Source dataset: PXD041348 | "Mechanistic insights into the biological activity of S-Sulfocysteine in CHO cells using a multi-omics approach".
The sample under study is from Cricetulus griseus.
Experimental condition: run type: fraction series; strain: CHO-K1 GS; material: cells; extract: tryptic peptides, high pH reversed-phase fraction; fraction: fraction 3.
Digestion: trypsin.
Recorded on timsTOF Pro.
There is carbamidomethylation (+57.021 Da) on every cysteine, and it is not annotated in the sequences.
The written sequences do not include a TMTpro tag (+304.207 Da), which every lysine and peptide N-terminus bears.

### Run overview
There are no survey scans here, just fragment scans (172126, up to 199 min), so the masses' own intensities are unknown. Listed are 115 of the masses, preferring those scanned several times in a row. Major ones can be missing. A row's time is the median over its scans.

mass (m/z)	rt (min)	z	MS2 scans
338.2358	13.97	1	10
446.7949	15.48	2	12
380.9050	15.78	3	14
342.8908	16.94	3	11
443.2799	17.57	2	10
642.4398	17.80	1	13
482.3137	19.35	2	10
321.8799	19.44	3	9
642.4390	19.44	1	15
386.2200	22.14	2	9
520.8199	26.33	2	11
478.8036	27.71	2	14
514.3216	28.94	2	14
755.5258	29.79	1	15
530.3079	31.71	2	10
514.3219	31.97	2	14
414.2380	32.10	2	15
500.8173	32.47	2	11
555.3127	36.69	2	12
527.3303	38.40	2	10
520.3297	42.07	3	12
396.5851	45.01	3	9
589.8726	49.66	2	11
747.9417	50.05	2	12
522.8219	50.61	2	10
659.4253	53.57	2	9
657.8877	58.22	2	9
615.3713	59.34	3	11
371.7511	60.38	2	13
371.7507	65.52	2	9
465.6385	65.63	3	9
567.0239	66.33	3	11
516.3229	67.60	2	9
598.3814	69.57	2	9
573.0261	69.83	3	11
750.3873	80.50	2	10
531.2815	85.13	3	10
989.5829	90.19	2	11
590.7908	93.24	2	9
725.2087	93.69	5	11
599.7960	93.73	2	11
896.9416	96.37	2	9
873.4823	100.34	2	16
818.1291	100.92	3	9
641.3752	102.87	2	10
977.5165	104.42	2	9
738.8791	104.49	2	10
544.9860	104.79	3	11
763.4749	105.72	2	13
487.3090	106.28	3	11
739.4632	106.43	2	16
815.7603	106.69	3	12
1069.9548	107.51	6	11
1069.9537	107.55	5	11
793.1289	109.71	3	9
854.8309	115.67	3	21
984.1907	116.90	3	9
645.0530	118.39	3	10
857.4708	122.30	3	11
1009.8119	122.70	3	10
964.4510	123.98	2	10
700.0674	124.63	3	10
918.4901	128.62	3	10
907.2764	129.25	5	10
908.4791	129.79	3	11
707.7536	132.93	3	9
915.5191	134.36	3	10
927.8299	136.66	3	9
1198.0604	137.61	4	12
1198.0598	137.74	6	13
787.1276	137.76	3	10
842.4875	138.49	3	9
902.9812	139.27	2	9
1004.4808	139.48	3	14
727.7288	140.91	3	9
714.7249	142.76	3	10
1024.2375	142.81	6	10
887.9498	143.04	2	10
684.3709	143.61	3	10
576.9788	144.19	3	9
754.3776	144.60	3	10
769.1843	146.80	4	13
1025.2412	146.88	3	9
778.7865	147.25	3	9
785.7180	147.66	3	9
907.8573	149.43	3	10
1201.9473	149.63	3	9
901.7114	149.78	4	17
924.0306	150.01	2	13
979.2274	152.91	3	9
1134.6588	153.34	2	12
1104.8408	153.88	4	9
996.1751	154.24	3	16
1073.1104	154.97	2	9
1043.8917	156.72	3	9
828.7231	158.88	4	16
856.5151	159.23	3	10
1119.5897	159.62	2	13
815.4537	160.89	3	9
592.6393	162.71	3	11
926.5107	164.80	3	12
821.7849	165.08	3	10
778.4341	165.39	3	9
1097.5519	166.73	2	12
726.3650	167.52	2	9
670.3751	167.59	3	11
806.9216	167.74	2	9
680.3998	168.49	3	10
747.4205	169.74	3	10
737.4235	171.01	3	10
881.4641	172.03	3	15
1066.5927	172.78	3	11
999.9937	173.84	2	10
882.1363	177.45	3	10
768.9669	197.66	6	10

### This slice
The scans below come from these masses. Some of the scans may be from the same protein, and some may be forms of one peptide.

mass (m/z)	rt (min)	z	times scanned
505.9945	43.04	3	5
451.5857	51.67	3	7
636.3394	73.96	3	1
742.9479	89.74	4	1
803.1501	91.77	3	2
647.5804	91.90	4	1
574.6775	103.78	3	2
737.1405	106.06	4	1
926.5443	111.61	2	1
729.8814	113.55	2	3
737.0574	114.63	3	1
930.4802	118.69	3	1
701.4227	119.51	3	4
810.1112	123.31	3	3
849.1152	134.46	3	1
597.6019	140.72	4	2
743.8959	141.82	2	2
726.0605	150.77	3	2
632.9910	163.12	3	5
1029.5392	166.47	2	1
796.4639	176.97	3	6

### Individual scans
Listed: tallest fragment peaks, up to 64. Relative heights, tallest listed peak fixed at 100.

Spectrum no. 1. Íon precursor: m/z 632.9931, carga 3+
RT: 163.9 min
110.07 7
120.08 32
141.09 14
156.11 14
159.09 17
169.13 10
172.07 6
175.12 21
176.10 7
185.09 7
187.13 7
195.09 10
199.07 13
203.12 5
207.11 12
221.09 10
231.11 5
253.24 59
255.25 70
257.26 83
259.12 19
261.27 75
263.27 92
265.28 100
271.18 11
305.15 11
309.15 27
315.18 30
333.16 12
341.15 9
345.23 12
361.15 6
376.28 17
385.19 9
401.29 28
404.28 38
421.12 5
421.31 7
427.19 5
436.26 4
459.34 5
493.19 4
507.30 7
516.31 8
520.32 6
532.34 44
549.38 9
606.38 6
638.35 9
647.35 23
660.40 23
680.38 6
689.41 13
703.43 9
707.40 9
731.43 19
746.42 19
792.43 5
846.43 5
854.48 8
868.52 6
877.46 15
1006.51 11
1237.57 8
Match: VQQACEMVMDILR [99%]
Source protein: Far upstream element-binding protein 2 (Khsrp, A0A8C2QFZ8)
Fragment assignments:
175.12: y1
271.18: y2-NH3
376.28: a1
401.29: y3
404.28: b1
421.12: int. CEM
516.31: y4
532.34: b2
647.35: y5
660.40: b3
731.43: b4
746.42: y6
877.46: y7
1006.51: y8
1237.57: y10

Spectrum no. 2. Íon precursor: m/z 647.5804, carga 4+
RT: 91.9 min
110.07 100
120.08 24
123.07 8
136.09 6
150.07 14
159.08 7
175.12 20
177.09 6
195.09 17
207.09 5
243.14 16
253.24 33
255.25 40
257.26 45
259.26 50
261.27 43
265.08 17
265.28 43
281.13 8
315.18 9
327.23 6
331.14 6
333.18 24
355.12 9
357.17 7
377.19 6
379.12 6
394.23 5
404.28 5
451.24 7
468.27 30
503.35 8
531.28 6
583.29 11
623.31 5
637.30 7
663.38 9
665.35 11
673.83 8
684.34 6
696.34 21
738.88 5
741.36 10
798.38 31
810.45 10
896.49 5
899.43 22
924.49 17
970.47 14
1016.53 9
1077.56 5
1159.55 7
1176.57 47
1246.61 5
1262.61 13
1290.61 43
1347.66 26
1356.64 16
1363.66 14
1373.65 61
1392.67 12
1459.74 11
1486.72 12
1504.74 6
Match: VVCFNHDNTLLATGGTDGHVR [99%]
Source protein: Prolactin regulatory element-binding protein (Preb, G3GXS8)
Fragment assignments:
110.07: H immonium
120.08: F immonium
175.12: y1
404.28: b1
451.24: y4-NH3
468.27: y4
503.35: b2
531.28: b6++
583.29: y5
637.30: b8-NH3++
663.38: b3
684.34: y6
696.34: b9++
741.36: y7
798.38: y8
810.45: b4
896.49: a5
899.43: y9
924.49: b5
970.47: y10
1159.55: b7-NH3
1176.57: b7
1290.61: b8
1373.65: b9-H2O
1486.72: b10-H2O
1504.74: b10

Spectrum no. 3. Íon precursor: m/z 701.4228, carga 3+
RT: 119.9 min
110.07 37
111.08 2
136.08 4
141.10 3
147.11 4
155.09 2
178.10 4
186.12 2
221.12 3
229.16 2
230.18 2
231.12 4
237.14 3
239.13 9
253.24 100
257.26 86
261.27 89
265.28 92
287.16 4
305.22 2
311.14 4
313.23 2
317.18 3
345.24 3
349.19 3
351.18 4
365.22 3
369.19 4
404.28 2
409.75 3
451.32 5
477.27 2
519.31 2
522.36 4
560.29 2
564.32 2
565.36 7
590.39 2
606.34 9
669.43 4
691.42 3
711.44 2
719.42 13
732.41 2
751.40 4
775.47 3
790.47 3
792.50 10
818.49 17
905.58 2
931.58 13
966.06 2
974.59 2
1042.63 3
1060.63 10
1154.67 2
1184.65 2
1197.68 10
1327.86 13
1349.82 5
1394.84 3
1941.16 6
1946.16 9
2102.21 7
Match: VDSLVIEHIQVNK [99%]
Source protein: Large ribosomal subunit protein uL22 (I79_013093, G3HQJ1)
Fragment assignments:
110.07: H immonium
404.28: b1
451.32: y1
519.31: b2
565.36: y2
606.34: b3
719.42: b4
775.47: y4-NH3
792.50: y4
818.49: b5
905.58: y5
931.58: b6
1042.63: y6
1060.63: b7
1154.67: y7-NH3
1197.68: b8

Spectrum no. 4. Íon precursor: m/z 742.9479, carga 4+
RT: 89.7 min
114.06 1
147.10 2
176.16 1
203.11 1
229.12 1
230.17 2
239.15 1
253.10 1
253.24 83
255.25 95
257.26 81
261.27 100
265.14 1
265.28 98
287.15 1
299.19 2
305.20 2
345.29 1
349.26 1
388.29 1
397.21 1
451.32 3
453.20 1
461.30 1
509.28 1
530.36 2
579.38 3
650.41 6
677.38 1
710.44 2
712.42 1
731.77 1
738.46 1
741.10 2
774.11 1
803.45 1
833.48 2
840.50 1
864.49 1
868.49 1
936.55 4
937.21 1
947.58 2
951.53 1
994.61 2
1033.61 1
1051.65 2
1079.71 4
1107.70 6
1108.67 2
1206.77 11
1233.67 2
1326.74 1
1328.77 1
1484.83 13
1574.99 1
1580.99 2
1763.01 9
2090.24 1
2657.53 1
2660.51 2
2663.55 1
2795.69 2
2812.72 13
Match: KEQIVPKPEEEVAQK [90%]
Source protein: Large ribosomal subunit protein uL22 (I79_013093, G3HQJ1)
Fragment assignments:
451.32: y1
579.38: y2
650.41: y3
738.46: prec-H2O++++
833.48: y9++
994.61: b3
1107.70: b4
1206.77: b5
1233.67: y8
1763.01: y10

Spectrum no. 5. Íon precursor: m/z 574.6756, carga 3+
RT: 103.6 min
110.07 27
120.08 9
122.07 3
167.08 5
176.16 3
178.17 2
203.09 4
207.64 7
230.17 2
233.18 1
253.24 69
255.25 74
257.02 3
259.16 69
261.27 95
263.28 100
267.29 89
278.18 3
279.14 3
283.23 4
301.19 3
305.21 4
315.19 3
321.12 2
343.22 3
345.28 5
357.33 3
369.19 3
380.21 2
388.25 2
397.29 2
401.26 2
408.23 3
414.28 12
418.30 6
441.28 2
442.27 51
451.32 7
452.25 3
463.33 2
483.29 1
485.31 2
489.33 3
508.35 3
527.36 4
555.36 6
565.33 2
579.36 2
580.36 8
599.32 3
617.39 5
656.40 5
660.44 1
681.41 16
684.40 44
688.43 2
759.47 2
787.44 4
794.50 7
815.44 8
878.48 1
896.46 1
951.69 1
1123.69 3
Match: HIEMILTEK [99%]
Source protein: Large ribosomal subunit protein uL22 (I79_013093, G3HQJ1)
Fragment assignments:
110.07: H immonium
278.18: b2++
305.21: tag ion
408.23: b4++
414.28: a1
442.27: b1
451.32: y1
527.36: a2
555.36: b2
580.36: y2
656.40: a3
681.41: y3
684.40: b3
787.44: a4
794.50: y4
815.44: b4

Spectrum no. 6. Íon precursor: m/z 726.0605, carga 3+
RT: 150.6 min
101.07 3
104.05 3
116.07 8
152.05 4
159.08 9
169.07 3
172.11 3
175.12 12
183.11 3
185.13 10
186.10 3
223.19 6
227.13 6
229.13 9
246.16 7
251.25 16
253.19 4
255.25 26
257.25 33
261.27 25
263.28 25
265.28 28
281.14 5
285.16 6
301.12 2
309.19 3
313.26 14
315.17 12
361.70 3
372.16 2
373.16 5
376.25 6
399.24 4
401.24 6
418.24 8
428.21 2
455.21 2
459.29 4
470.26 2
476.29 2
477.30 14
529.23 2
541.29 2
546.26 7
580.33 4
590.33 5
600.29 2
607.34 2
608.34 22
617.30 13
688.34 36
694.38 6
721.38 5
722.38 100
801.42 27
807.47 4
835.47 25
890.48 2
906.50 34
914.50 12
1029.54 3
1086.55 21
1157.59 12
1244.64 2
Match: ATMNLALAGDILAAGQDAR [99%]
Source protein: Prolactin regulatory element-binding protein (Preb, G3GXS8)
Fragment assignments:
101.07: Q immonium
104.05: M immonium
175.12: y1
185.13: int. LA
229.13: y2-NH3
246.16: y2
376.25: b1
459.29: b2-H2O
477.30: b2
529.23: y5-NH3
546.26: y5
590.33: b3-H2O
608.34: b3
617.30: y6
688.34: y7
694.38: a4
722.38: b4
801.42: y8
807.47: a5
835.47: b5
906.50: b6
914.50: y9
1029.54: y10
1086.55: y11
1157.59: y12
1244.64: b10-H2O

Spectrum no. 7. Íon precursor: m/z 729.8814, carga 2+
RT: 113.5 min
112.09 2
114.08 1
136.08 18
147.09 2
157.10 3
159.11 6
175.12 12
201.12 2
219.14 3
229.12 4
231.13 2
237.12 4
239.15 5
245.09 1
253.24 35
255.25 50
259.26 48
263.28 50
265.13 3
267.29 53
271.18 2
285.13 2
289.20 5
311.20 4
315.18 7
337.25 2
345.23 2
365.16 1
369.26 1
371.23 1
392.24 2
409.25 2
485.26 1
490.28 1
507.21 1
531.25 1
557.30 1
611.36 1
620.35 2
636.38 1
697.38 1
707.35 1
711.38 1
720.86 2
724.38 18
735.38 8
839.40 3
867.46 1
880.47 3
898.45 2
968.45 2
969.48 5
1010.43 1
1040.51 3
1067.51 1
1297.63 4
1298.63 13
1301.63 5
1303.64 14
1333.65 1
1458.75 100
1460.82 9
Match: unidentified

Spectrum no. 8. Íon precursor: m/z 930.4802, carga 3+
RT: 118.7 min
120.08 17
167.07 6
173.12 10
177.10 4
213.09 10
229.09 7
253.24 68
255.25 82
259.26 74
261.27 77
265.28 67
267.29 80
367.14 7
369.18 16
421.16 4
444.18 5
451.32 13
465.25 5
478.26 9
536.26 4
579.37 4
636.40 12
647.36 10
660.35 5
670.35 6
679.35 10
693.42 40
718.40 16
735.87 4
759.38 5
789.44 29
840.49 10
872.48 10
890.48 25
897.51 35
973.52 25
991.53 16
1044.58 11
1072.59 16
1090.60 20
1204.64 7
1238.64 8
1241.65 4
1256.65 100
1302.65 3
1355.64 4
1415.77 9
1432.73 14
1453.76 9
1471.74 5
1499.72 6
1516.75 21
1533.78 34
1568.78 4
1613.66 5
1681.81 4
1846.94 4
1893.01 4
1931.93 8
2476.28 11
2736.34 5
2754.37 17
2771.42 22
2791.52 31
Match: IGGDAATTVNNNTPDFGFGGQK [99%]
Source protein: Far upstream element-binding protein 2 (Khsrp, A0A8C2QFZ8)
Fragment assignments:
120.08: F immonium
229.09: int. NN
451.32: y1
579.37: y2
636.40: y3
647.36: b4
670.35: y10-H2O++
679.35: y10++
693.42: y4
718.40: b5
789.44: b6
840.49: y5
872.48: b7-H2O
890.48: b7
897.51: y6
973.52: b8-H2O
991.53: b8
1044.58: y7
1072.59: b9-H2O
1090.60: b9
1204.64: b10
1238.64: y9-H2O
1256.65: y9
1432.73: b12
1471.74: y11
1516.75: b13-NH3
1533.78: b13
1568.78: y12-NH3
1681.81: y13-H2O
1931.93: b17-H2O

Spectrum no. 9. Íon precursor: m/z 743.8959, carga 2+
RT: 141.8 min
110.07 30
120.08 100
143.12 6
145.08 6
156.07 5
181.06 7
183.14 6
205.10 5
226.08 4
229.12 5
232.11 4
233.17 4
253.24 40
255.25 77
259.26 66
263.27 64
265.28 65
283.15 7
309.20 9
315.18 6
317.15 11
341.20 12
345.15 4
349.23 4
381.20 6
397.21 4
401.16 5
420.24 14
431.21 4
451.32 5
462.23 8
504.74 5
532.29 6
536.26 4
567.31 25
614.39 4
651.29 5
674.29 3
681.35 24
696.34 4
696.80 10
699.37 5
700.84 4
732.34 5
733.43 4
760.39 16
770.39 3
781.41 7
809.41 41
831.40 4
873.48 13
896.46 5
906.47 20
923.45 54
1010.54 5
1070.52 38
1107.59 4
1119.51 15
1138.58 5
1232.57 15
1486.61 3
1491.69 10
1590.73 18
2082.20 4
Match: DFNQNFILTA [98%]
Source protein: NTF2-related export protein (Nxt1, G3I3T3)
Fragment assignments:
120.08: F immonium
420.24: b1
567.31: b2
681.35: b3
781.41: a4
809.41: b4
923.45: b5
1070.52: b6

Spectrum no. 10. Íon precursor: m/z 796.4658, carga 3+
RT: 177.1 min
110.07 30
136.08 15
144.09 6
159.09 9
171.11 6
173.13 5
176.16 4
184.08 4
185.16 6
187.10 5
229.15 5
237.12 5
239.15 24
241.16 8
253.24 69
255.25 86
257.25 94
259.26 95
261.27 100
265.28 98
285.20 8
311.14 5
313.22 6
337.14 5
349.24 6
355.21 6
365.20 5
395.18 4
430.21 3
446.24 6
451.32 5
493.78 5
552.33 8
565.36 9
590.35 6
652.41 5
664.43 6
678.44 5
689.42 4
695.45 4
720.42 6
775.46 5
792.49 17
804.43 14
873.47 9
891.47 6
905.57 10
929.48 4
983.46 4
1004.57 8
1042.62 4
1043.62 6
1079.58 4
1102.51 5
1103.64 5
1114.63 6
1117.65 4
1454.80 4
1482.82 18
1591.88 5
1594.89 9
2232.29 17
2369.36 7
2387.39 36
Against scan 3, the neutral mass is about 285.13 Da heavier. The peaks in common include scan 3's y1, y2, y4, y5 and y6. Shifted by that mass: that scan's b1 to 689.42 (b4 here), b2 to 804.43 (b5 here), b3 to 891.47 (b6 here), b4 to 1004.57 (b7 here), b5 to 1103.64 (b8 here).
Match: GLDVDSLVIEHIQVNK [99%]
Source protein: Large ribosomal subunit protein uL22 (I79_013093, G3HQJ1)
Fragment assignments:
110.07: H immonium
451.32: y1
565.36: y2
590.35: b3
664.43: y3
689.42: b4
775.46: y4-NH3
792.49: y4
804.43: b5
873.47: b6-H2O
891.47: b6
905.57: y5
1004.57: b7
1042.62: y6
1103.64: b8
1482.82: b11
2387.39: prec

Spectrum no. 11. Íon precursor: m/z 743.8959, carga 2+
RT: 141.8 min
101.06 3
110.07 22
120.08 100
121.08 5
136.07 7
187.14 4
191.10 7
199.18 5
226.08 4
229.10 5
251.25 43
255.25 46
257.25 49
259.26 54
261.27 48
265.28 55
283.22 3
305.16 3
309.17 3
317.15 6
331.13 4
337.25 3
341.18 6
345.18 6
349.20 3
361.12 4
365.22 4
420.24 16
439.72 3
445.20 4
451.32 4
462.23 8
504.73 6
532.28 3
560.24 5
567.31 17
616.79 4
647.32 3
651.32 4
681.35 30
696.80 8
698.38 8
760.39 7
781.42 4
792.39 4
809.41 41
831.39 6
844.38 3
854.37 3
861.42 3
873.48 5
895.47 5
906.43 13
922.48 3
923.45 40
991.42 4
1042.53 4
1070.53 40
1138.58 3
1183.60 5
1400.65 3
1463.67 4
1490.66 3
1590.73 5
The same precursor as scan 9 and at about the same time. Shared peaks include that scan's b1, b2, b3, b4, b5 and b6.
Match: DFNQNFILTA [99%]
Source protein: NTF2-related export protein (Nxt1, G3I3T3)
Fragment assignments:
120.08: F immonium
191.10: y2
420.24: b1
567.31: b2
681.35: b3
781.42: a4
809.41: b4
906.43: b5-NH3
923.45: b5
1042.53: a6
1070.53: b6
1183.60: b7

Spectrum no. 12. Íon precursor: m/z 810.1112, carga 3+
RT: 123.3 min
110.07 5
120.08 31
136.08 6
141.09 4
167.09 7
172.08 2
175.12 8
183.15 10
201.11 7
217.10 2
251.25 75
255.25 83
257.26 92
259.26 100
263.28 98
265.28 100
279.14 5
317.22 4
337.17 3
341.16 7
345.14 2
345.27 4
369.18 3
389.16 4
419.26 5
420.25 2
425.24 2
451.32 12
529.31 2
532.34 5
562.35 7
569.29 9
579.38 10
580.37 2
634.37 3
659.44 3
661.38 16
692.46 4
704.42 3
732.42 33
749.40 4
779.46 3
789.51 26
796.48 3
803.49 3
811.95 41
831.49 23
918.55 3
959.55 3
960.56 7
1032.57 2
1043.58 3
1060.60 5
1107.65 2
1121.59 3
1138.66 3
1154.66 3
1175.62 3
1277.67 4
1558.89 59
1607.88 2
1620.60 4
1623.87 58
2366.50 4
Match: NLEAVQTDFSTEPLQK [99%]
Source protein: Prolactin regulatory element-binding protein (Preb, G3GXS8)
Fragment assignments:
120.08: F immonium
419.26: b1
451.32: y1
532.34: b2
562.35: y2-NH3
579.38: y2
661.38: b3
692.46: y3
704.42: a4
732.42: b4
789.51: y4
803.49: a5
831.49: b5
918.55: y5
959.55: b6
1060.60: b7
1175.62: b8

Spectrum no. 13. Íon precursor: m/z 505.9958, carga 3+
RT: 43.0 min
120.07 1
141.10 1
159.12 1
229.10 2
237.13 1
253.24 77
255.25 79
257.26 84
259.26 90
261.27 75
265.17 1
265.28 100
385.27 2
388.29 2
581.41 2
Match: no peptide assigned

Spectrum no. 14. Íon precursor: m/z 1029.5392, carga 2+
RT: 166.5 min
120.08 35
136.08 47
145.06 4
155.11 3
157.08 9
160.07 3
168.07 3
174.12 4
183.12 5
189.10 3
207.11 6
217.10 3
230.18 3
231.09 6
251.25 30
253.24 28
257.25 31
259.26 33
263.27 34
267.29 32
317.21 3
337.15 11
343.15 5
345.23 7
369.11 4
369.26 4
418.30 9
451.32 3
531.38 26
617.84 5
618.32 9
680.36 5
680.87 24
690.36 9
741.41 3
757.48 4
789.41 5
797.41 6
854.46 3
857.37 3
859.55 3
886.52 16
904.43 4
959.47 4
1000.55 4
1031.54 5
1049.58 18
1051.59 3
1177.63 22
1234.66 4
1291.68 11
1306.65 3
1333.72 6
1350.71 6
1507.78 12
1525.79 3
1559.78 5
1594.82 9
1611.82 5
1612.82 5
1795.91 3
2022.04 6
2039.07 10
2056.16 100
Match: LLPEEYQGGSFSISNL [99%]
Source protein: Dihydrolipoamide acetyltransferase component of pyruvate dehydrogenase complex (Pdhx, A0A9J7GBZ7)
Fragment assignments:
120.08: F immonium
136.08: Y immonium
418.30: b1
531.38: b2
680.36: y6
757.48: b4
886.52: b5
1049.58: b6
1177.63: b7
1234.66: b8
1291.68: b9
1507.78: b11-H2O
1525.79: b11
1594.82: b12-H2O
1612.82: b12
1795.91: b14-NH3

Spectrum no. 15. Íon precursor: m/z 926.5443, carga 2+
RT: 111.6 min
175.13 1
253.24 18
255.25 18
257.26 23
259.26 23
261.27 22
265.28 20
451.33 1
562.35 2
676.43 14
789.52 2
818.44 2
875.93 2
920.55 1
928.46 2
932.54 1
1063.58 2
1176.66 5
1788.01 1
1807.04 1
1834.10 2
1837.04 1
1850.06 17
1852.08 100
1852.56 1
Match: GTVQEIMIPAGK [90%]
Source protein: Far upstream element-binding protein 2 (Khsrp, A0A8C2QFZ8)
Fragment assignments:
562.35: b3
676.43: y4
789.52: y5
920.55: y6
932.54: b6
1063.58: b7
1176.66: b8
1852.08: prec

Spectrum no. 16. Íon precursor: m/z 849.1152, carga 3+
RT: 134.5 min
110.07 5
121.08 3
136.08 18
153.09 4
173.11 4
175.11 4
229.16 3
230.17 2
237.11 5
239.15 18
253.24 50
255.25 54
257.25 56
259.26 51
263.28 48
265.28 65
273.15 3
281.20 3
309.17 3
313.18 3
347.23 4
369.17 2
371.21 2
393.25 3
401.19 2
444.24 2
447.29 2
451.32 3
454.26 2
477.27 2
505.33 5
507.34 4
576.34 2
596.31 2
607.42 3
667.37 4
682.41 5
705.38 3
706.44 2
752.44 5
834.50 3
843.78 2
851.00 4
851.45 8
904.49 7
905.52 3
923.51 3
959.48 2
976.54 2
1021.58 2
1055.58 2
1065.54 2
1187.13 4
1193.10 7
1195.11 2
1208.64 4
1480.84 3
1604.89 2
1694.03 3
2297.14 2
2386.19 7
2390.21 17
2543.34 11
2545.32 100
Match: AAEEFVNVYYTTMDKR [90%]
Source protein: NTF2-related export protein (Nxt1, G3I3T3)
Fragment assignments:
136.08: Y immonium
447.29: b2
576.34: b3
607.42: y2
705.38: b4
1055.58: y6
1065.54: b7
2545.32: prec

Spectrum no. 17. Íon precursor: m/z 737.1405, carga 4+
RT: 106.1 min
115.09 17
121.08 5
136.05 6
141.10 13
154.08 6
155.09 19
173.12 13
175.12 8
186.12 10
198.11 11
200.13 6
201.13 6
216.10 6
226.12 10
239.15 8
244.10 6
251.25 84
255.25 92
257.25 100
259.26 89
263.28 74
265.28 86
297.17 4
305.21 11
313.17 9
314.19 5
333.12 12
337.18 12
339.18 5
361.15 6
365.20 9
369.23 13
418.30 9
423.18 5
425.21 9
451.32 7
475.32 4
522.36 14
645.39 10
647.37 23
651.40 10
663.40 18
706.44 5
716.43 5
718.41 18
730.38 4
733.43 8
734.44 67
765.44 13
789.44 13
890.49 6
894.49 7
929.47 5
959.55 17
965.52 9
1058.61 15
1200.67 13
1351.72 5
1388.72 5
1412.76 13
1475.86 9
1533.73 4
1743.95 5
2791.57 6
Against scan 8, the neutral mass is about 156.11 Da heavier. Recurring here: that scan's b4, b5, b6 and b7. Moved by the same mass: that scan's y9 to 1412.76 (y10 here).
Match: IGGDAATTVNNNTPDFGFGGQKR [90%]
Source protein: Far upstream element-binding protein 2 (Khsrp, A0A8C2QFZ8)
Fragment assignments:
175.12: y1
305.21: tag ion
418.30: b1
475.32: b2
647.37: b4
718.41: b5
789.44: b6
890.49: b7
1200.67: y8
1412.76: y10

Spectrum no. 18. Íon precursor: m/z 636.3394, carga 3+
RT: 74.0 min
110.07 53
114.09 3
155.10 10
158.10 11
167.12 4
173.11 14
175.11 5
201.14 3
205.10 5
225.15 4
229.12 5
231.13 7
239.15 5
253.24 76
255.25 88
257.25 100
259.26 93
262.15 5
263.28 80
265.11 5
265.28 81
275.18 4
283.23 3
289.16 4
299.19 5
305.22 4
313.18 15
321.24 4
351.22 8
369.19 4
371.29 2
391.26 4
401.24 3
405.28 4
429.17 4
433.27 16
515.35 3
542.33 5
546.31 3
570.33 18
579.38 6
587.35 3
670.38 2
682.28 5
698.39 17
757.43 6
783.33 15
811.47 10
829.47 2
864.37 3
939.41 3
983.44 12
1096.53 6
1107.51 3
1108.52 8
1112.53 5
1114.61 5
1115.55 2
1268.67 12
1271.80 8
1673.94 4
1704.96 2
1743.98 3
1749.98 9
Match: QHQLITVTMSSDSR [99%]
Source protein: Dihydrolipoamide acetyltransferase component of pyruvate dehydrogenase complex (Pdhx, A0A9J7GBZ7)
Fragment assignments:
110.07: H immonium
262.15: y2
433.27: b1
542.33: a2
570.33: b2
682.28: y6
698.39: b3
783.33: y7
811.47: b4
983.44: y9
1096.53: y10

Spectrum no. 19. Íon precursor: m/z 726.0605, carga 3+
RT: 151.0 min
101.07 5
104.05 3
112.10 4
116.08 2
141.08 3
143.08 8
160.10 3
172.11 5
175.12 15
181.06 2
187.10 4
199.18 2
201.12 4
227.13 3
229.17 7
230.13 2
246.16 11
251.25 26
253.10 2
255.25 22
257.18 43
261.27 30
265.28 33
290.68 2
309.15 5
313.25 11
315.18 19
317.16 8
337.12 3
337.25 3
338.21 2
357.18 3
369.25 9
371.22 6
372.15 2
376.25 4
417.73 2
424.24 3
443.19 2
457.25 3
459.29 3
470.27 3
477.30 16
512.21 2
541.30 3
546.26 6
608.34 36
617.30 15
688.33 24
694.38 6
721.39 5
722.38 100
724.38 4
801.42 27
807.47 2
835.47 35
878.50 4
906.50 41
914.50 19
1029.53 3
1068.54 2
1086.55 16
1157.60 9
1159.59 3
Same precursor as scan 6 and at about the same time. Recurring here: scan 6's y5, y6, y7, y8, y9, y10, y11 and y12.
Match: ATMNLALAGDILAAGQDAR [99%]
Source protein: Prolactin regulatory element-binding protein (Preb, G3GXS8)
Fragment assignments:
104.05: M immonium
175.12: y1
246.16: y2
309.15: y6++
357.18: int. LAGD
369.25: int. LALA
372.15: int. AGQD
376.25: b1
459.29: b2-H2O
477.30: b2
546.26: y5
608.34: b3
617.30: y6
688.33: y7
694.38: a4
722.38: b4
801.42: y8
807.47: a5
835.47: b5
878.50: a6
906.50: b6
914.50: y9
1029.53: y10
1068.54: y11-H2O
1086.55: y11
1157.60: y12

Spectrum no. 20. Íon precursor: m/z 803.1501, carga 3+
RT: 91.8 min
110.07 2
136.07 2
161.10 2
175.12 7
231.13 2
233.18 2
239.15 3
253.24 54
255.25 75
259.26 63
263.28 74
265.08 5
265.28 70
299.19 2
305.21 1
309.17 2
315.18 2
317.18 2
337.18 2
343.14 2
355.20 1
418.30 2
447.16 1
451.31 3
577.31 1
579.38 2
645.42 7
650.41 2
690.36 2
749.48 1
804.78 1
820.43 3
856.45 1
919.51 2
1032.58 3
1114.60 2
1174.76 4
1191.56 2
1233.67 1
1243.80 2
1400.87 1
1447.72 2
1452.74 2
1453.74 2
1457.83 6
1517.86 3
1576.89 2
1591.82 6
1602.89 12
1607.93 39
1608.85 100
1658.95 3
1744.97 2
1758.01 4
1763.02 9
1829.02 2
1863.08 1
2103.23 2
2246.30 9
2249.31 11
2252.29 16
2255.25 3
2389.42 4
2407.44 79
Relative to scan 4, this peptide measures about 561.33 Da lighter. Shared peaks include scan 4's y1, y2, y3, y8 and y10. Moved by the same mass: that scan's b5 to 645.42 (b3 here).
Match: QIVPKPEEEVAQK [85%]
Source protein: Large ribosomal subunit protein uL22 (I79_013093, G3HQJ1)
Fragment assignments:
305.21: tag ion
451.31: y1
579.38: y2
645.42: b3
650.41: y3
749.48: y4
1174.76: b5
1233.67: y8
1400.87: b7
1658.95: b9
1744.97: y10-H2O
1758.01: b10
1763.02: y10
1829.02: b11
2407.44: prec

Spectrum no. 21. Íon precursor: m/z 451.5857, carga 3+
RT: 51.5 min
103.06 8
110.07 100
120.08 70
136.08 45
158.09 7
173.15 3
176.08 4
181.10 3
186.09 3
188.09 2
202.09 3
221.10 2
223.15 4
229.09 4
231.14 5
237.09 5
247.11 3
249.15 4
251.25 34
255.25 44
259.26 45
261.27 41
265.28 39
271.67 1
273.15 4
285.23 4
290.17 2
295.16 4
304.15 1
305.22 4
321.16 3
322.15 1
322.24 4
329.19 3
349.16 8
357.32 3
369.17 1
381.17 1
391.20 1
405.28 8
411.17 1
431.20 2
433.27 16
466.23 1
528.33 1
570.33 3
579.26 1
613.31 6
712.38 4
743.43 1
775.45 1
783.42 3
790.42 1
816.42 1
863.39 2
Match: QHAVFQYR [95%]
Source protein: Smad nuclear interacting protein 1 (Snip1, A0A3L7I7X6)
Fragment assignments:
110.07: H immonium
120.08: F immonium
136.08: Y immonium
158.09: y1-NH3
321.16: y2-NH3
405.28: a1
433.27: b1
466.23: y3
570.33: b2
613.31: y4
712.38: y5
783.42: y6

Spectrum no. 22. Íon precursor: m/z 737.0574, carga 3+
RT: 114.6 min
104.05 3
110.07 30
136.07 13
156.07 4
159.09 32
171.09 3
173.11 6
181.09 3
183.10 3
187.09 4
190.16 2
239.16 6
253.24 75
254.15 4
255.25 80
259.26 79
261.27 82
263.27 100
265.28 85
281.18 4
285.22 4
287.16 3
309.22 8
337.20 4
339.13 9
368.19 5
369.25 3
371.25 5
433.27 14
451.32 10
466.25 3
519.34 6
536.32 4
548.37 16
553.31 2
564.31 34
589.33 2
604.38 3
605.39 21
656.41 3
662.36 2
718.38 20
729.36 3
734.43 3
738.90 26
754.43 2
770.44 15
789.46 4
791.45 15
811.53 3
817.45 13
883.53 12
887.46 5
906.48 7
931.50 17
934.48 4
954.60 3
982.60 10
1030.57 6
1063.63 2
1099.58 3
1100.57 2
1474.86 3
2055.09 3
Match: QMPGVNVSWDGEGPK [99%]
Source protein: Dihydrolipoamide acetyltransferase component of pyruvate dehydrogenase complex (Pdhx, A0A9J7GBZ7)
Fragment assignments:
104.05: M immonium
159.09: W immonium
254.15: int. PGV
368.19: int. PGVN
433.27: b1
451.32: y1
536.32: a2
548.37: y2
564.31: b2
605.39: y3
718.38: b4
734.43: y4
789.46: a5
791.45: y5
817.45: b5
906.48: y6
931.50: b6
1099.58: b8-H2O
1100.57: b8-NH3

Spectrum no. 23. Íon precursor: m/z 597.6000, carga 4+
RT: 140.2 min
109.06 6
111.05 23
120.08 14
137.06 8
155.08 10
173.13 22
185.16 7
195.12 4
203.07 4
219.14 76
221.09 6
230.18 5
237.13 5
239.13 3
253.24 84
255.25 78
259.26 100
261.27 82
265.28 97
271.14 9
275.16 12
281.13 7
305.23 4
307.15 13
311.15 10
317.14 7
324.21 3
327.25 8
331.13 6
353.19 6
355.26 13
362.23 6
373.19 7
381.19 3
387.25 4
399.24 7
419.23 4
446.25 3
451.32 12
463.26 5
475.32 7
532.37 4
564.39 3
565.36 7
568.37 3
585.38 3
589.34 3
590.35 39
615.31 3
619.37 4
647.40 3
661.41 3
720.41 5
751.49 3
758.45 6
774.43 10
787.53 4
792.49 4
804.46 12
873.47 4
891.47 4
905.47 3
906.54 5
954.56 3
The same neutral mass as scan 10, at another charge, but 37 min earlier. The peaks in common include scan 10's b3, b6, y1, y2 and y4.
Match: GLDVDSLVIEHIQVNK [90%]
Source protein: Large ribosomal subunit protein uL22 (I79_013093, G3HQJ1)
Fragment assignments:
324.21: y3-NH3++
362.23: b1
451.32: y1
475.32: b2
565.36: y2
590.35: b3
647.40: y3-NH3
792.49: y4
804.46: b5
873.47: b6-H2O
891.47: b6

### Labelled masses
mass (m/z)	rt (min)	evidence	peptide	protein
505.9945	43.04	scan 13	unknown	-
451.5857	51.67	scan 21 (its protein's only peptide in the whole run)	QHAVFQYR	Snip1 (rests on one peptide)
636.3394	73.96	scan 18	QHQLITVTMSSDSR	Pdhx
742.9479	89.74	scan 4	KEQIVPKPEEEVAQK	Large ribosomal subunit protein uL22 (G3HQJ1)
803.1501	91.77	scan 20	QIVPKPEEEVAQK	Large ribosomal subunit protein uL22 (G3HQJ1)
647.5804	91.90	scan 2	VVCFNHDNTLLATGGTDGHVR	Preb
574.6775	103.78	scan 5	HIEMILTEK	Large ribosomal subunit protein uL22 (G3HQJ1)
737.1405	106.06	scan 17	IGGDAATTVNNNTPDFGFGGQKR	Khsrp
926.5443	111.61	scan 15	GTVQEIMIPAGK	Khsrp
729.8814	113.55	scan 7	unknown	-
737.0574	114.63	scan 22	QMPGVNVSWDGEGPK	Pdhx
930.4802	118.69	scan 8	IGGDAATTVNNNTPDFGFGGQK	Khsrp
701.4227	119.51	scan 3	VDSLVIEHIQVNK	Large ribosomal subunit protein uL22 (G3HQJ1)
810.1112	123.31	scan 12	NLEAVQTDFSTEPLQK	Preb
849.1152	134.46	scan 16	AAEEFVNVYYTTMDKR	Nxt1
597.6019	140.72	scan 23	GLDVDSLVIEHIQVNK	Large ribosomal subunit protein uL22 (G3HQJ1)
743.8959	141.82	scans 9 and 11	DFNQNFILTA	Nxt1
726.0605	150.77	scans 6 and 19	ATMNLALAGDILAAGQDAR	Preb
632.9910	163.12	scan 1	VQQACEMVMDILR	Khsrp
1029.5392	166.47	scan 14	LLPEEYQGGSFSISNL	Pdhx
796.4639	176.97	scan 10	GLDVDSLVIEHIQVNK	Large ribosomal subunit protein uL22 (G3HQJ1)

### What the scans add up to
- Scans 1, 8, 15 and 17: 4 peptides of Far upstream element-binding protein 2 (Khsrp, A0A8C2QFZ8). These scans cover residues 89-111, 234-245 and 293-305 of its 721 residues.
- Scans 2, 6, 12 and 19: 3 peptides of Prolactin regulatory element-binding protein (Preb, G3GXS8). These scans cover residues 71-89 and 143-179 of its 417 residues.
- Scans 3, 4, 5, 10, 20 and 23: 5 peptides of Large ribosomal subunit protein uL22 (I79_013093, G3HQJ1). These scans cover residues 73-88 and 112-134 of its 234 residues.
- Scans 9, 11 and 16: 2 peptides of NTF2-related export protein (Nxt1, G3I3T3). These scans cover residues 16-31 and 108-117 of its 140 residues.
- Scans 14, 18 and 22: 3 peptides of Dihydrolipoamide acetyltransferase component of pyruvate dehydrogenase complex (Pdhx, A0A9J7GBZ7). These scans cover residues 345-359, 408-423 and 466-479 of its 504 residues.